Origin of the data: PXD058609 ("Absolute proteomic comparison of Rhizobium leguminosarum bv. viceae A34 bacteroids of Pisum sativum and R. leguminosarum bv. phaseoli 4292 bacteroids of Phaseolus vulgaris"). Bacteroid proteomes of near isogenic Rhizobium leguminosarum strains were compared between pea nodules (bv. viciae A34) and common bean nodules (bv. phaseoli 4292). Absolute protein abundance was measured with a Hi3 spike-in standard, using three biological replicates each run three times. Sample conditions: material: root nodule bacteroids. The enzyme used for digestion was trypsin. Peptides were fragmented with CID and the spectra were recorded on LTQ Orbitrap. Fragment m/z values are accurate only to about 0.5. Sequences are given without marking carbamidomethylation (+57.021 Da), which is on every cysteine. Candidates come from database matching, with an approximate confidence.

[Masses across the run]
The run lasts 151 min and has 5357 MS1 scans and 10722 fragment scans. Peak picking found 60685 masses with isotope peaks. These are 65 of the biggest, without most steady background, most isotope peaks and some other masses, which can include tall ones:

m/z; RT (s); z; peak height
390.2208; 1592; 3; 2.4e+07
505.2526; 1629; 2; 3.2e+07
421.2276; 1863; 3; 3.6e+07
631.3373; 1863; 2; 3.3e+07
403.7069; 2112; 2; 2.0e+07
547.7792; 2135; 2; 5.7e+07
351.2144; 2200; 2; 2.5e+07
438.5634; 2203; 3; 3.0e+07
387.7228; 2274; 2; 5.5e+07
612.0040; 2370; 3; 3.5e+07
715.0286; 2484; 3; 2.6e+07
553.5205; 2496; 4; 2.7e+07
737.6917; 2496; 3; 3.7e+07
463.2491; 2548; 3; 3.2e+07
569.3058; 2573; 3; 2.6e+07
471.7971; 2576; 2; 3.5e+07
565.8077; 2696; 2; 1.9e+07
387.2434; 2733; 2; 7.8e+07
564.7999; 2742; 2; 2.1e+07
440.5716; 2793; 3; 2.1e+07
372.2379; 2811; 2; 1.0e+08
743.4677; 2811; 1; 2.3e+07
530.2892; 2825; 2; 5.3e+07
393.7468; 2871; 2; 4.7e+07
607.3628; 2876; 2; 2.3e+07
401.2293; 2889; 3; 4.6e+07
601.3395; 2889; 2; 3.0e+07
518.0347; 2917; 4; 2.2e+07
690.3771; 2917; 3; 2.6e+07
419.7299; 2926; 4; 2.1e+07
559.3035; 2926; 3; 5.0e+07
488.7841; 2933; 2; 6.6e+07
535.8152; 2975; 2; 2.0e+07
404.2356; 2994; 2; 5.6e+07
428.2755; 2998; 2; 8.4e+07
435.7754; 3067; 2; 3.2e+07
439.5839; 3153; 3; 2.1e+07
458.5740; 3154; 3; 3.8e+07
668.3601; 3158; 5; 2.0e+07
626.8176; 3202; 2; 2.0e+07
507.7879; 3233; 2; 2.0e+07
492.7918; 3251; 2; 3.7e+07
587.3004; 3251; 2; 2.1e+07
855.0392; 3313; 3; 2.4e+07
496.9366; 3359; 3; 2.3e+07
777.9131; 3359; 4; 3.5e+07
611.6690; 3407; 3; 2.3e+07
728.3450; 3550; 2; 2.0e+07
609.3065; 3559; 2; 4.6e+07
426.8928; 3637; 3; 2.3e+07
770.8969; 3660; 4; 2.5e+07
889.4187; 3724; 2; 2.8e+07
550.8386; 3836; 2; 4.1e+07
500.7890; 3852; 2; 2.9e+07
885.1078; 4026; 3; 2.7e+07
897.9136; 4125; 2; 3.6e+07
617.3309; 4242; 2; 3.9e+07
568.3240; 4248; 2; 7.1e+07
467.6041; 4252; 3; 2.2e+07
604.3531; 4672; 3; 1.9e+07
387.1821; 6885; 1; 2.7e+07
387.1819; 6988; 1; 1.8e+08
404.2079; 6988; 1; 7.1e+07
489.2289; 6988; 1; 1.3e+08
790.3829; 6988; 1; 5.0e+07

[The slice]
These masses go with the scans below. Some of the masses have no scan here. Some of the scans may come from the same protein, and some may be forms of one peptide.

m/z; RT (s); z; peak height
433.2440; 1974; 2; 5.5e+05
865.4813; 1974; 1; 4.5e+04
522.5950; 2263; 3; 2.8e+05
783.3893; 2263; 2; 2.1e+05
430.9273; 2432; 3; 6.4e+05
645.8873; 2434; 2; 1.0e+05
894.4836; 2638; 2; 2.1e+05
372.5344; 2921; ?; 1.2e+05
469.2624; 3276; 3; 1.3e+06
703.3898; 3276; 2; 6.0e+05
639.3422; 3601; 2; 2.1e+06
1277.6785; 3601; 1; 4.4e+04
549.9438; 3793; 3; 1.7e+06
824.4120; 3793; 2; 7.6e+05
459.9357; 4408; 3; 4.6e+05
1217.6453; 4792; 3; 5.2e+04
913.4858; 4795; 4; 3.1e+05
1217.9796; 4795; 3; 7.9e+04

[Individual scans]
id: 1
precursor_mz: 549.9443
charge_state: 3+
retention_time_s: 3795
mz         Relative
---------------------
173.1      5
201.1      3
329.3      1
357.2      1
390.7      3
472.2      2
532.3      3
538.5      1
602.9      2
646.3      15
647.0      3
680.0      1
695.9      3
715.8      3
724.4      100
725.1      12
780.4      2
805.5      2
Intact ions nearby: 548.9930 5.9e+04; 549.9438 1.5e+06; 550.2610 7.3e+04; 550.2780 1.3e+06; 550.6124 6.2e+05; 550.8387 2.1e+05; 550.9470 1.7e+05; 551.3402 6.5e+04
Interpretation: SIGVSNFYPEHLER (good)
Source protein: Aldo/keto reductase (GUK36_21675, A0A6P0DKG2)
Assigned peaks:
mz,ion
724.4,y(12)^2
646.3,y(10)^2
173.1,a(2)
695.9,y(11)^2
201.1,b(2)
390.7,y(6)^2
472.2,y(7)^2
780.4,y(6)
357.2,b(4)

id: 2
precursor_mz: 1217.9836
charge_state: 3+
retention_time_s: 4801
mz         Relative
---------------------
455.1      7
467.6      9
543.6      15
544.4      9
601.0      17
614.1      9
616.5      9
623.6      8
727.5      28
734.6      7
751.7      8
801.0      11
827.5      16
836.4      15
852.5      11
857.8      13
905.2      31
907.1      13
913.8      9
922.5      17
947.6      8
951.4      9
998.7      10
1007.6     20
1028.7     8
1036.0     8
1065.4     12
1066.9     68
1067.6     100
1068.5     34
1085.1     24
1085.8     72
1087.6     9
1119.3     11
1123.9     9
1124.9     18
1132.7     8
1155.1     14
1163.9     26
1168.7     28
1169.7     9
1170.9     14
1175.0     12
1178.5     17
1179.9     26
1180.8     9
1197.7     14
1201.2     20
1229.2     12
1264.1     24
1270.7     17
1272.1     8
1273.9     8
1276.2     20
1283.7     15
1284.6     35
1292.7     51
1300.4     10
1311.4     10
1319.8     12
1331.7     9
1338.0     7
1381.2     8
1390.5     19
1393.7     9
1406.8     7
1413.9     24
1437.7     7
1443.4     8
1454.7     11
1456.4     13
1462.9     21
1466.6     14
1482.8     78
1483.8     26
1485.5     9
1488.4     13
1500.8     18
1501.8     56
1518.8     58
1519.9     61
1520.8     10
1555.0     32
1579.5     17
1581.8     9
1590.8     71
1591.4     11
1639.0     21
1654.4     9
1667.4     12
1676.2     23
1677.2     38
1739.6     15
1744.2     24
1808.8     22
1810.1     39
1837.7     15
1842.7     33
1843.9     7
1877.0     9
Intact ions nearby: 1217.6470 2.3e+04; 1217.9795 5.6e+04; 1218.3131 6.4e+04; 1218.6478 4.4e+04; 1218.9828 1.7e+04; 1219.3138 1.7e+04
Interpretation: TAQPIITFHDGHSIPQVGLGVWQTPQDIAAPTVR with an M+1 precursor (fair); or TAQ(deam)PIITFHDGHSIPQVGLGVWQTPQDIAAPTVR (speculative)
Source protein: Aldo/keto reductase (GUK36_21675, A0A6P0DKG2)
Assigned peaks, taking the likeliest candidate:
mz,ion
1067.6,y(10)
1482.8,y(13)
1590.8,b(30)^2
1066.9,y(20)^2
1518.8,b(14)
1501.8,b(14)-17
1292.7,b(24)^2
1068.5,y(10)+i
1555.0,b(29)^2
905.2,y(17)^2
727.5,y(7)
1168.7,y(11)
1483.8,y(13)+i
1085.1,b(21)^2
1264.1,y(24)^2
1676.2,y(31)^2
1462.9,b(27)^2
1639.0,y(15)
1390.5,y(26)^2
1500.8,b(14)-18
1283.7,b(24)-18^2
1169.7,y(11)+i
1581.8,y(14)
1123.9,y(21)^2
1036.0,b(20)^2

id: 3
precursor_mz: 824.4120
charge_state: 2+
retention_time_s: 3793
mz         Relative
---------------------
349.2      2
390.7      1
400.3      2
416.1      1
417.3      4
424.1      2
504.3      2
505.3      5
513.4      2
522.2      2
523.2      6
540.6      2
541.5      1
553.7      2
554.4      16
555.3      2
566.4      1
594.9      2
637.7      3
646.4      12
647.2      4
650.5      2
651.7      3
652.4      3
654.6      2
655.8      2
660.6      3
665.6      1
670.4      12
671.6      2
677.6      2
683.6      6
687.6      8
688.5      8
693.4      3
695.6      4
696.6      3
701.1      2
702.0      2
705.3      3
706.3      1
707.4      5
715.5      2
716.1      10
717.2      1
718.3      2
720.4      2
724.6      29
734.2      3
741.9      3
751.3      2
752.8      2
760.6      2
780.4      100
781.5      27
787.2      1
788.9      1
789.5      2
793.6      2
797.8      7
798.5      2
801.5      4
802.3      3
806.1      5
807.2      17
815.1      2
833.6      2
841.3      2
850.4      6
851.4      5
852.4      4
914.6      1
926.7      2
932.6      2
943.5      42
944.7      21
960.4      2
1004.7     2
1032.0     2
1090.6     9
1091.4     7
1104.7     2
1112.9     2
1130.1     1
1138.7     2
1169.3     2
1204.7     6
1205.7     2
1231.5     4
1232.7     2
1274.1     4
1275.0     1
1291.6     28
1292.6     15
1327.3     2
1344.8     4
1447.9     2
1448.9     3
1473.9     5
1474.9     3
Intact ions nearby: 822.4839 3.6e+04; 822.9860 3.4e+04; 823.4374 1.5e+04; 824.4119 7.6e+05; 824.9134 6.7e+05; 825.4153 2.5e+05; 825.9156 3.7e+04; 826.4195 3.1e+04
The same neutral mass as scan 1, in a different charge state and at about the same time. Recurring here: that scan's y(6), y(10)^2 and y(12)^2.
Interpretation: SIGVSNFYPEHLER (firm)
Source protein: Aldo/keto reductase (GUK36_21675, A0A6P0DKG2)
Assigned peaks:
mz,ion
780.4,y(6)
943.5,y(7)
724.6,y(12)^2
1291.6,y(10)
781.5,y(6)+i
944.7,y(7)+i
554.4,y(4)
1292.6,y(10)+i
646.4,y(10)^2
1090.6,y(8)
688.5,b(7)-17
1091.4,y(8)+i
1204.7,y(9)
1473.9,b(13)
1344.8,b(12)
417.3,y(3)
1474.9,b(13)+i
705.3,b(7)
555.3,y(4)+i
1205.7,y(9)+i
706.3,b(7)+i

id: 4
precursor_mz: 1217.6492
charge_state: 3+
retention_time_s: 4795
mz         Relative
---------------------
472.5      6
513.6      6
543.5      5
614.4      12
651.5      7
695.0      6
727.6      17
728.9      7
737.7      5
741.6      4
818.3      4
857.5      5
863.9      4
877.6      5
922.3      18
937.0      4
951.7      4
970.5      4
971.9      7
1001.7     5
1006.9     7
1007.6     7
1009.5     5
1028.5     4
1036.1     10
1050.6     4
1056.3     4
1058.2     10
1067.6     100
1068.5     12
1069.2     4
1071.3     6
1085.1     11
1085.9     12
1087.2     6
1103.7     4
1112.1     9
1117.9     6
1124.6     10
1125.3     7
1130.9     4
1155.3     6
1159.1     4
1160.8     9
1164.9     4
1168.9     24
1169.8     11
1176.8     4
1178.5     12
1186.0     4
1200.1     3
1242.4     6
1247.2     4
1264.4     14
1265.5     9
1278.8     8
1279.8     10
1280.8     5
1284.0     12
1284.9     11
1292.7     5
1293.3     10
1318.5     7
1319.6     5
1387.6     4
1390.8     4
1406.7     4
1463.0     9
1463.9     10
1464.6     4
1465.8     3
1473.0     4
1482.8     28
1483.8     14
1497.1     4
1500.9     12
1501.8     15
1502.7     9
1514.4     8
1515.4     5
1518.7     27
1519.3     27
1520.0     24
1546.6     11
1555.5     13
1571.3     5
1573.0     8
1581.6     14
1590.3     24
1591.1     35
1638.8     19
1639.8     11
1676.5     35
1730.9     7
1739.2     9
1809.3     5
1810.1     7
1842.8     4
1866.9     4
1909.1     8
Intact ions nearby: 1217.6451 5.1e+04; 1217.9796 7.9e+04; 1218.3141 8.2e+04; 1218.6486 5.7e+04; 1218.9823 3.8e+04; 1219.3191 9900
Interpretation: TAQPIITFHDGHSIPQVGLGVWQTPQDIAAPTVR (firm)
Source protein: Aldo/keto reductase (GUK36_21675, A0A6P0DKG2)
Assigned peaks:
mz,ion
1067.6,y(10)
1482.8,y(13)
1519.3,b(28)^2
1518.7,b(14)
1590.3,b(30)^2
1638.8,y(15)
922.3,b(17)^2
727.6,y(7)
1501.8,b(14)-17
1264.4,y(24)^2
1581.6,b(30)-18^2 or y(14)
1483.8,y(13)+i
1068.5,y(10)+i
614.4,y(6)
1639.8,y(15)+i
1085.1,b(21)^2
1463.9,y(27)^2
1124.6,b(10)
1058.2,y(20)-18^2
1279.8,y(12)-17
1502.7,b(14)-17+i
1739.2,b(33)^2
1463.0,b(27)^2
1514.4,y(28)^2
1318.5,b(12)
1242.4,b(23)^2
472.5,y(4)
1280.8,y(12)-17+i
1319.6,b(12)+i
543.5,y(5)
1292.7,b(24)^2
1009.5,b(9)
1387.6,b(13)-18
1842.8,b(17)
1050.6,y(10)-17
970.5,y(9)

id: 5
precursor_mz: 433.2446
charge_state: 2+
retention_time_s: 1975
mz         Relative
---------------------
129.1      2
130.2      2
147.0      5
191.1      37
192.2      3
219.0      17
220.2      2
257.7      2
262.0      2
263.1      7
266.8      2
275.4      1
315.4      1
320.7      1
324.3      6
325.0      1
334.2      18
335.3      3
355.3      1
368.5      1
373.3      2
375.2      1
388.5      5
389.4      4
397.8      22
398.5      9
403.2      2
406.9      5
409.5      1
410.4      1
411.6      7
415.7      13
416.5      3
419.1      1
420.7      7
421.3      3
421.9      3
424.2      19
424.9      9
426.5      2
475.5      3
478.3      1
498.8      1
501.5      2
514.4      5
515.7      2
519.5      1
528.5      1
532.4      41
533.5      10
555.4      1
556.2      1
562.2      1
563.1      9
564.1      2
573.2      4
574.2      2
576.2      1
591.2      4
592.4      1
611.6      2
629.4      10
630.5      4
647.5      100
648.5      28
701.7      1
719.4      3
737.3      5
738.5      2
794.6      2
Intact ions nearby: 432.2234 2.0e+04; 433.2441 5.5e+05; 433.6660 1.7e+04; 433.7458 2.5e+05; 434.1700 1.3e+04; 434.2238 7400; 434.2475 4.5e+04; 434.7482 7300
Interpretation: AFDGSLKK (firm)
Source protein: Aldo/keto reductase (GUK36_21675, A0A6P0DKG2)
Assigned peaks:
mz,ion
647.5,y(6)
532.4,y(5)
191.1,a(2)
648.5,y(6)+i
397.8,y(7)^2
424.2,precursor-18^2
334.2,b(3)
219.0,b(2)
533.5,y(5)+i
629.4,y(6)-18
324.3,y(6)^2
388.5,y(3)
147.0,y(1)
514.4,y(5)-18
573.2,b(6)-18
591.2,b(6)
719.4,b(7)
475.5,y(4)
794.6,y(7)
130.2,y(1)-17
129.1,y(1)-18
574.2,b(6)-18+i
592.4,b(6)+i

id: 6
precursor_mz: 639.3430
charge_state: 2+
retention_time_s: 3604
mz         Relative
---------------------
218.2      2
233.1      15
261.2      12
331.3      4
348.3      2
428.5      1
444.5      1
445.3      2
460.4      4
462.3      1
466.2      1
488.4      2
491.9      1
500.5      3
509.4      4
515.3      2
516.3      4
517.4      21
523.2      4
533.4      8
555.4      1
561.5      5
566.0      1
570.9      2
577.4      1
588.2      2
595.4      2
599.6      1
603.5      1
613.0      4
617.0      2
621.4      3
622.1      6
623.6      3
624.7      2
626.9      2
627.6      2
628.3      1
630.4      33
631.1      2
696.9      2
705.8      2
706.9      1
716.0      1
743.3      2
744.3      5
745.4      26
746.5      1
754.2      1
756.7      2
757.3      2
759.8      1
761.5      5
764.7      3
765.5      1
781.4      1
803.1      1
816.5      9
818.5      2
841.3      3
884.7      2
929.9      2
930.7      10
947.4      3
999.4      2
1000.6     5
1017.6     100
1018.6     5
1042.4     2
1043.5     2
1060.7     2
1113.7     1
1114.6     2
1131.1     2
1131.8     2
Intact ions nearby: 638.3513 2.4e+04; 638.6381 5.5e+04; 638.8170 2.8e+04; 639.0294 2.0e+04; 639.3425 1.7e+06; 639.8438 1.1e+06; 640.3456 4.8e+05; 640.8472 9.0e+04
Interpretation: FISNADIGEIAK (firm)
Source protein: Aldo/keto reductase (GUK36_21675, A0A6P0DKG2)
Assigned peaks:
mz,ion
1017.6,y(10)
745.4,y(7)
517.4,y(5)
233.1,a(2)
261.2,b(2)
930.7,y(9)
816.5,y(8)
533.4,b(5)
761.5,b(7)
1018.6,y(10)+i
1000.6,y(10)-17
516.3,b(5)-17
331.3,y(3)
460.4,y(4)
509.4,y(10)^2
947.4,b(9)
348.3,b(3)
1043.5,b(10)-17
1060.7,b(10)
515.3,b(5)-18
818.5,b(8)
1114.6,b(11)-17
746.5,y(7)+i

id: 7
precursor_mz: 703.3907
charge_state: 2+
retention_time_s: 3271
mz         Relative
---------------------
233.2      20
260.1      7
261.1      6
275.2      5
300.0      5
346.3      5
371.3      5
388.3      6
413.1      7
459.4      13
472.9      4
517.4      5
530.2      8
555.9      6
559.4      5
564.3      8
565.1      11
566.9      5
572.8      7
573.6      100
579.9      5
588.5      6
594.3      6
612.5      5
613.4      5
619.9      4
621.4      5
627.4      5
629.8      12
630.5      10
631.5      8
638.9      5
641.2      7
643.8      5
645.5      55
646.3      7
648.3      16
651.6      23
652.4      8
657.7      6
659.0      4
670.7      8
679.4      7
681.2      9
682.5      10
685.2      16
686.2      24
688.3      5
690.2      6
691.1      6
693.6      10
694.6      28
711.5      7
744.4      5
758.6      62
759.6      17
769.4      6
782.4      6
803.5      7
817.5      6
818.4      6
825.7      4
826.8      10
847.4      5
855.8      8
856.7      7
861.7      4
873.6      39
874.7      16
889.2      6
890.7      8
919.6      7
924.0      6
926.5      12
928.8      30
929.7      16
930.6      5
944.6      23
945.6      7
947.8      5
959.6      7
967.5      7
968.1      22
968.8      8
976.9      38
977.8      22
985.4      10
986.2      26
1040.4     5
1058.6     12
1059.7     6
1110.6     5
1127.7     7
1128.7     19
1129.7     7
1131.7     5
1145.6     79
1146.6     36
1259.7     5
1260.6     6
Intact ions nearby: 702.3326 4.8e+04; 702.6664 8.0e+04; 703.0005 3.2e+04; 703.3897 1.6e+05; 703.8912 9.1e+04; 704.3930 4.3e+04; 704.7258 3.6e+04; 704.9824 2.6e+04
Relative to scan 6, the neutral mass is about 128.10 Da heavier. Shared peaks include that scan's b(8). Moved by the same mass: scan 6's y(3) to 459.4 (y(4) here), y(4) to 588.5 (y(5) here), y(5) to 645.5 (y(6) here), y(7) to 873.6 (y(8) here), y(8) to 944.6 (y(9) here).
Interpretation: FISNADIGEIAKK (firm)
Source protein: Aldo/keto reductase (GUK36_21675, A0A6P0DKG2)
Assigned peaks:
mz,ion
573.6,y(11)^2
1145.6,y(11)
758.6,y(7)
645.5,y(6)
873.6,y(8)
1146.6,y(11)+i
694.6,precursor-18^2
944.6,y(9)
233.2,a(2)
1128.7,y(11)-17
759.6,y(7)+i
874.7,y(8)+i
648.3,b(6)
459.4,y(4)
926.5,y(9)-18
629.8,y(12)^2
1058.6,y(10)
1129.7,y(11)-17+i
646.3,y(6)+i
1127.7,y(11)-18
945.6,y(9)+i
818.4,b(8)
588.5,y(5)
1059.7,y(10)+i
744.4,b(7)-17
275.2,y(2)
1259.7,b(12)
346.3,y(3)
1131.7,b(11)
627.4,y(6)-18

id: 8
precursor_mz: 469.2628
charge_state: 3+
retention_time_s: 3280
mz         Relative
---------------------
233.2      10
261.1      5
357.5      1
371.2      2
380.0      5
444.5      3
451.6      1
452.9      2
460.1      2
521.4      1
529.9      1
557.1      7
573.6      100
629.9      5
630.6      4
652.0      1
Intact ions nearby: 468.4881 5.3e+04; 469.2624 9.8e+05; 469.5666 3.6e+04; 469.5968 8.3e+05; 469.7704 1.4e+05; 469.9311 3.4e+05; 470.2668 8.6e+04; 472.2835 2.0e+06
Interpretation: FISNADIGEIAKK (good)
Source protein: Aldo/keto reductase (GUK36_21675, A0A6P0DKG2)
Assigned peaks:
mz,ion
573.6,y(11)^2
233.2,a(2)
380.0,y(7)^2
261.1,b(2)
629.9,y(12)^2

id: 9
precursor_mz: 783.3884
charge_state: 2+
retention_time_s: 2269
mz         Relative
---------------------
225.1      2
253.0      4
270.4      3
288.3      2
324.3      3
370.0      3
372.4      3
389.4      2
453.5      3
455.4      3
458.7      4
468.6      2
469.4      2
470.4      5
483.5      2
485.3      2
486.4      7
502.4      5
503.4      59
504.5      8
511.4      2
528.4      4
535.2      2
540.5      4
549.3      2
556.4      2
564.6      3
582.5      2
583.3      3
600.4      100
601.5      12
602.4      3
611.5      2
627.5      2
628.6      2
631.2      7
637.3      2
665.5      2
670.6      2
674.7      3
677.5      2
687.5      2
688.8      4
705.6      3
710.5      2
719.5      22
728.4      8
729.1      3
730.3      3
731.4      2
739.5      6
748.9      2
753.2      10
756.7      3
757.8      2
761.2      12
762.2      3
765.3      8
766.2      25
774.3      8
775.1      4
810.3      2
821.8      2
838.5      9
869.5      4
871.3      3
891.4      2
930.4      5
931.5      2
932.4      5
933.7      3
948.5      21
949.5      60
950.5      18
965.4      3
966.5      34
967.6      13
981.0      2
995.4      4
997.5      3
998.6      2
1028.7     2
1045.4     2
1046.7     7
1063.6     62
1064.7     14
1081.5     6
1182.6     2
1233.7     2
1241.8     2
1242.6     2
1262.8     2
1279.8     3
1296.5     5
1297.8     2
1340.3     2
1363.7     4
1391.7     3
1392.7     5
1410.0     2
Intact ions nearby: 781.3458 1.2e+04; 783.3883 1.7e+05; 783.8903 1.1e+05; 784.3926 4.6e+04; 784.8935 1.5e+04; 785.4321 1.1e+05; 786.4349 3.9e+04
Interpretation: LRNTDQGYDNTLR (firm)
Source protein: Aldo/keto reductase (GUK36_21675, A0A6P0DKG2)
Assigned peaks:
mz,ion
600.4,b(5)
1063.6,b(9)
949.5,y(8)-17
503.4,y(4)
966.5,y(8)
948.5,b(8)
950.5,y(8)-17+i
1064.7,b(9)+i
967.6,y(8)+i
601.5,b(5)+i
838.5,y(7)
728.4,b(6)
504.5,y(4)+i
486.4,y(4)-17
1081.5,y(9)
583.3,b(5)-17
1391.7,b(12)
389.4,y(3)

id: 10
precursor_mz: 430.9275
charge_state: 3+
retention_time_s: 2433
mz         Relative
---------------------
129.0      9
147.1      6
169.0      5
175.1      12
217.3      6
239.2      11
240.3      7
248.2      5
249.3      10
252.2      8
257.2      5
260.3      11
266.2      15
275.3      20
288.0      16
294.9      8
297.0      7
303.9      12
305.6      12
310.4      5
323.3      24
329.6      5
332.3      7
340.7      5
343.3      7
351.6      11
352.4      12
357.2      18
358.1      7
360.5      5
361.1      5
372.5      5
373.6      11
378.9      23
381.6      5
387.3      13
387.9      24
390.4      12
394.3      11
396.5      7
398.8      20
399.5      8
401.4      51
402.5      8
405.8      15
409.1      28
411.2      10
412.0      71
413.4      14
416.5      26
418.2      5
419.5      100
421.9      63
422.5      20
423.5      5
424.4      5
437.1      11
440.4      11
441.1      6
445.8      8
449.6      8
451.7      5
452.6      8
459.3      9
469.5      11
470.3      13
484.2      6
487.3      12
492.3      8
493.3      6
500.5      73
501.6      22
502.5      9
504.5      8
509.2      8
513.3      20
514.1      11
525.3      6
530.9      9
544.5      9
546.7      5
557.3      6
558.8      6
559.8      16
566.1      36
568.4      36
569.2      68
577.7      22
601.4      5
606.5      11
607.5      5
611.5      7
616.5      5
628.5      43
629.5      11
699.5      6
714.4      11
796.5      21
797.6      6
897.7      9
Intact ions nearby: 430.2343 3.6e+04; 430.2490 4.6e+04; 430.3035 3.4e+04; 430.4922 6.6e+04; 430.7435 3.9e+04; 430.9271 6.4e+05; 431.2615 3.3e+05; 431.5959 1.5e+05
Interpretation: HQKTPAQVIIR (firm)
Source protein: Aldo/keto reductase (GUK36_21675, A0A6P0DKG2)
Assigned peaks:
mz,ion
500.5,y(4)
401.4,y(3)
628.5,y(5)
577.7,y(10)^2
501.6,y(4)+i
796.5,y(7)
398.8,y(7)^2
513.3,y(9)^2
266.2,b(2)
175.1,y(1)
394.3,b(3)
629.5,y(5)+i
249.3,b(2)-17
897.7,y(8)
449.6,y(8)^2
445.8,b(8)^2
402.5,y(3)+i
332.3,b(6)^2
396.5,b(7)^2
699.5,y(6)
797.6,y(7)+i

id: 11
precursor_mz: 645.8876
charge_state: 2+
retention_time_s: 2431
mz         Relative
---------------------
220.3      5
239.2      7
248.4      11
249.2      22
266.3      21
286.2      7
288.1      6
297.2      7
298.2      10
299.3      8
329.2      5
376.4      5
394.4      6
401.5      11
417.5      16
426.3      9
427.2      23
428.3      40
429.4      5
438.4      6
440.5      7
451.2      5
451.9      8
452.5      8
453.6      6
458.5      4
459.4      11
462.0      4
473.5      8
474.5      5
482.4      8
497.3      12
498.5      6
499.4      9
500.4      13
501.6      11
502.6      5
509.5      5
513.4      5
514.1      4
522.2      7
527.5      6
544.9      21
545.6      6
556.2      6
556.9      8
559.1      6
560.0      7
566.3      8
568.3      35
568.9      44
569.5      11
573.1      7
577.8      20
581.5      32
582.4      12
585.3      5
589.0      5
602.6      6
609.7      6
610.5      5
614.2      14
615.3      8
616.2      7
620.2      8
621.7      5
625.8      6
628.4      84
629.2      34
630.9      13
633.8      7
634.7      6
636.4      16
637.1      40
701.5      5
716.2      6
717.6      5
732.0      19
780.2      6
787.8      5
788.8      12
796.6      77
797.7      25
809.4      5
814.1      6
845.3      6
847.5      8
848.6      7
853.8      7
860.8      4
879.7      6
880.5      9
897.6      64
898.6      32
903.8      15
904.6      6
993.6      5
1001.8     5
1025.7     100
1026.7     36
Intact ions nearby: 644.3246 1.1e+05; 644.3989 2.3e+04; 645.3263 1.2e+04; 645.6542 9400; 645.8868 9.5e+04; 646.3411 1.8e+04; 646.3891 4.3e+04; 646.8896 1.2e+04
Same neutral mass as scan 10, in a different charge state and at about the same time. The peaks in common include that scan's b(2), y(3), y(4), y(5), y(7) and y(8).
Interpretation: HQKTPAQVIIR (firm)
Source protein: Aldo/keto reductase (GUK36_21675, A0A6P0DKG2)
Assigned peaks:
mz,ion
1025.7,y(9)
628.4,y(5)
796.6,y(7)
897.6,y(8)
637.1,precursor-18^2
1026.7,y(9)+i
629.2,y(5)+i
898.6,y(8)+i
797.7,y(7)+i
249.2,b(2)-17
266.3,b(2)
500.4,y(4)
401.5,y(3)
482.4,y(4)-18
879.7,y(8)-18

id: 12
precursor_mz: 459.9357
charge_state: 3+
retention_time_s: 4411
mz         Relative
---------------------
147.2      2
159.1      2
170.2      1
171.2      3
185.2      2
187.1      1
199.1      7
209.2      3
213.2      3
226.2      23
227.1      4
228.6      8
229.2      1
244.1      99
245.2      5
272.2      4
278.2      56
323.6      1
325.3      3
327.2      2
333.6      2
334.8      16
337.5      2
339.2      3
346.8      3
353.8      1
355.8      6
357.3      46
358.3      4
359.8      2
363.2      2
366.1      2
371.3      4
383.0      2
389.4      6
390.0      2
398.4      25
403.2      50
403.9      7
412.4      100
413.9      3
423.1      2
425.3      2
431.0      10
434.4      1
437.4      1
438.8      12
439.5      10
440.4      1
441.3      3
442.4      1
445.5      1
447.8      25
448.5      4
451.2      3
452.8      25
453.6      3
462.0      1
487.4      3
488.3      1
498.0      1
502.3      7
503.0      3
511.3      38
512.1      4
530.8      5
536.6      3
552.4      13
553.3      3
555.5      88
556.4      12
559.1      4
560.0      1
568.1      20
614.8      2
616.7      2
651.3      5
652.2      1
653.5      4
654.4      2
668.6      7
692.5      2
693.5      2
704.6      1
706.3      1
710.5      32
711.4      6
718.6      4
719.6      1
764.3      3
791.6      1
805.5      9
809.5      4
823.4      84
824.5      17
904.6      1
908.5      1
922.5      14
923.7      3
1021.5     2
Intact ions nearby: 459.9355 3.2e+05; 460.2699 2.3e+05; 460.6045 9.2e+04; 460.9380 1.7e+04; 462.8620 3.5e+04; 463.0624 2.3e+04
Interpretation: WHIDTGLVVIPK (fair); or WHLDTGLVVIPK (speculative)
Source protein: Aldo/keto reductase (GUK36_21675, A0A6P0DKG2)
Assigned peaks, taking the likeliest candidate:
mz,ion
412.4,b(7)^2
244.1,y(2)
555.5,y(5)
823.4,b(7)
278.2,y(5)^2
403.2,b(7)-18^2
357.3,y(3)
511.3,b(9)^2
710.5,b(6)
452.8,b(8)-18^2
226.2,y(2)-18
568.1,b(10)^2
824.5,b(7)+i
334.8,y(6)^2
922.5,b(8)
552.4,b(4)
556.4,y(5)+i
805.5,b(7)-18
228.6,y(4)^2
668.6,y(6)
711.4,b(6)+i
355.8,b(6)^2
653.5,b(5)
358.3,y(3)+i
413.9,y(8)^2
553.3,b(4)+i
147.2,y(1)
654.4,b(5)+i

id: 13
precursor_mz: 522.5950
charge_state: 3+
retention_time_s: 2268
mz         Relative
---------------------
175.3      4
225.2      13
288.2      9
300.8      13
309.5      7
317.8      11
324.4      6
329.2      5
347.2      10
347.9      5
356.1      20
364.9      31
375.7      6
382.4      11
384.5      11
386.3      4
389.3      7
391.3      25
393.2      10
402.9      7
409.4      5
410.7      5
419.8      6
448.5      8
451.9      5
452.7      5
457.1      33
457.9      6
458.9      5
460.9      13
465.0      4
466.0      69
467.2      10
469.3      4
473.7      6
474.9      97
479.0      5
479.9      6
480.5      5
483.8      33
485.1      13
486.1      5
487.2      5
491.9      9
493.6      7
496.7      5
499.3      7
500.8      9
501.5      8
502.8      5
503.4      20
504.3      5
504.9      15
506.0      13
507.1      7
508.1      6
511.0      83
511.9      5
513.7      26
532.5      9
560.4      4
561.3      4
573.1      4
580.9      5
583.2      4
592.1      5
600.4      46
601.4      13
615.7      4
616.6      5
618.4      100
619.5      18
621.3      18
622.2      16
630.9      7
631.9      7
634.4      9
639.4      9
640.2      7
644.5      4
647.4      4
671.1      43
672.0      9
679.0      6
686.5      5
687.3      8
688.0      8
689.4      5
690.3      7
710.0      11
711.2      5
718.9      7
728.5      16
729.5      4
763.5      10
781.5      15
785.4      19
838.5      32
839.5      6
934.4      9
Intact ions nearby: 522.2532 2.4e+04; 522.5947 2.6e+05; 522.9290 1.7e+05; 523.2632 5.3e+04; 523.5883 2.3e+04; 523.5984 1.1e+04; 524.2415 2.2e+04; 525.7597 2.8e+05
The same neutral mass as scan 9, at another charge and at about the same time. Shared peaks include scan 9's b(5), b(6), y(3), y(4) and y(7).
Interpretation: LRNTDQGYDNTLR (firm)
Source protein: Aldo/keto reductase (GUK36_21675, A0A6P0DKG2)
Assigned peaks:
mz,ion
618.4,y(5)
474.9,b(8)^2
466.0,b(8)-18^2
600.4,b(5)
483.8,y(8)^2
838.5,y(7)
364.9,b(6)^2
391.3,y(6)^2
503.4,y(4)
785.4,b(7)
619.5,y(5)+i
728.5,b(6)
781.5,y(6)
485.1,y(12)^3
300.8,b(5)^2
382.4,y(6)-18^2
763.5,y(6)-18
393.2,b(7)^2
532.5,b(9)^2 or y(9)-18^2
288.2,y(2)
389.3,y(3)
839.5,y(7)+i
419.8,y(7)^2
504.3,y(4)+i
729.5,b(6)+i
175.3,y(1)

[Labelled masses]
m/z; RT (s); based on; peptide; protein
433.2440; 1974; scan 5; AFDGSLKK; Aldo/keto reductase (A0A6P0DKG2)
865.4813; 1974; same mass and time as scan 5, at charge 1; AFDGSLKK; Aldo/keto reductase (A0A6P0DKG2)
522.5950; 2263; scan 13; LRNTDQGYDNTLR; Aldo/keto reductase (A0A6P0DKG2)
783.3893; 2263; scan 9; LRNTDQGYDNTLR; Aldo/keto reductase (A0A6P0DKG2)
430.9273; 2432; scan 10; HQKTPAQVIIR; Aldo/keto reductase (A0A6P0DKG2)
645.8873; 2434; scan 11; HQKTPAQVIIR; Aldo/keto reductase (A0A6P0DKG2)
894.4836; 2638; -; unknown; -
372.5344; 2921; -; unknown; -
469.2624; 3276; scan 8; FISNADIGEIAKK; Aldo/keto reductase (A0A6P0DKG2)
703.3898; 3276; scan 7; FISNADIGEIAKK; Aldo/keto reductase (A0A6P0DKG2)
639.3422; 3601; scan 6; FISNADIGEIAK; Aldo/keto reductase (A0A6P0DKG2)
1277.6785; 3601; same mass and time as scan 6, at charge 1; FISNADIGEIAK; Aldo/keto reductase (A0A6P0DKG2)
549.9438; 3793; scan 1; SIGVSNFYPEHLER; Aldo/keto reductase (A0A6P0DKG2)
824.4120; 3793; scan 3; SIGVSNFYPEHLER; Aldo/keto reductase (A0A6P0DKG2)
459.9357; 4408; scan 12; WHIDTGLVVIPK (I or L uncertain); Aldo/keto reductase (A0A6P0DKG2)
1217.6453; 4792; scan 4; TAQPIITFHDGHSIPQVGLGVWQTPQDIAAPTVR; Aldo/keto reductase (A0A6P0DKG2)
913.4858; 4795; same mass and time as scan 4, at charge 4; TAQPIITFHDGHSIPQVGLGVWQTPQDIAAPTVR; Aldo/keto reductase (A0A6P0DKG2)
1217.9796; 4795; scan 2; TAQPIITFHDGHSIPQVGLGVWQTPQDIAAPTVR with an M+1 precursor (uncertain); Aldo/keto reductase (A0A6P0DKG2)

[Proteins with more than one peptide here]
- Scans 1, 2, 3, 4, 5, 6, 7, 8, 9, 10, 11, 12 and 13: 8 peptides of Aldo/keto reductase (GUK36_21675, A0A6P0DKG2). These scans cover residues 2-35, 77-97, 136-149 and 196-231 of its 276 residues.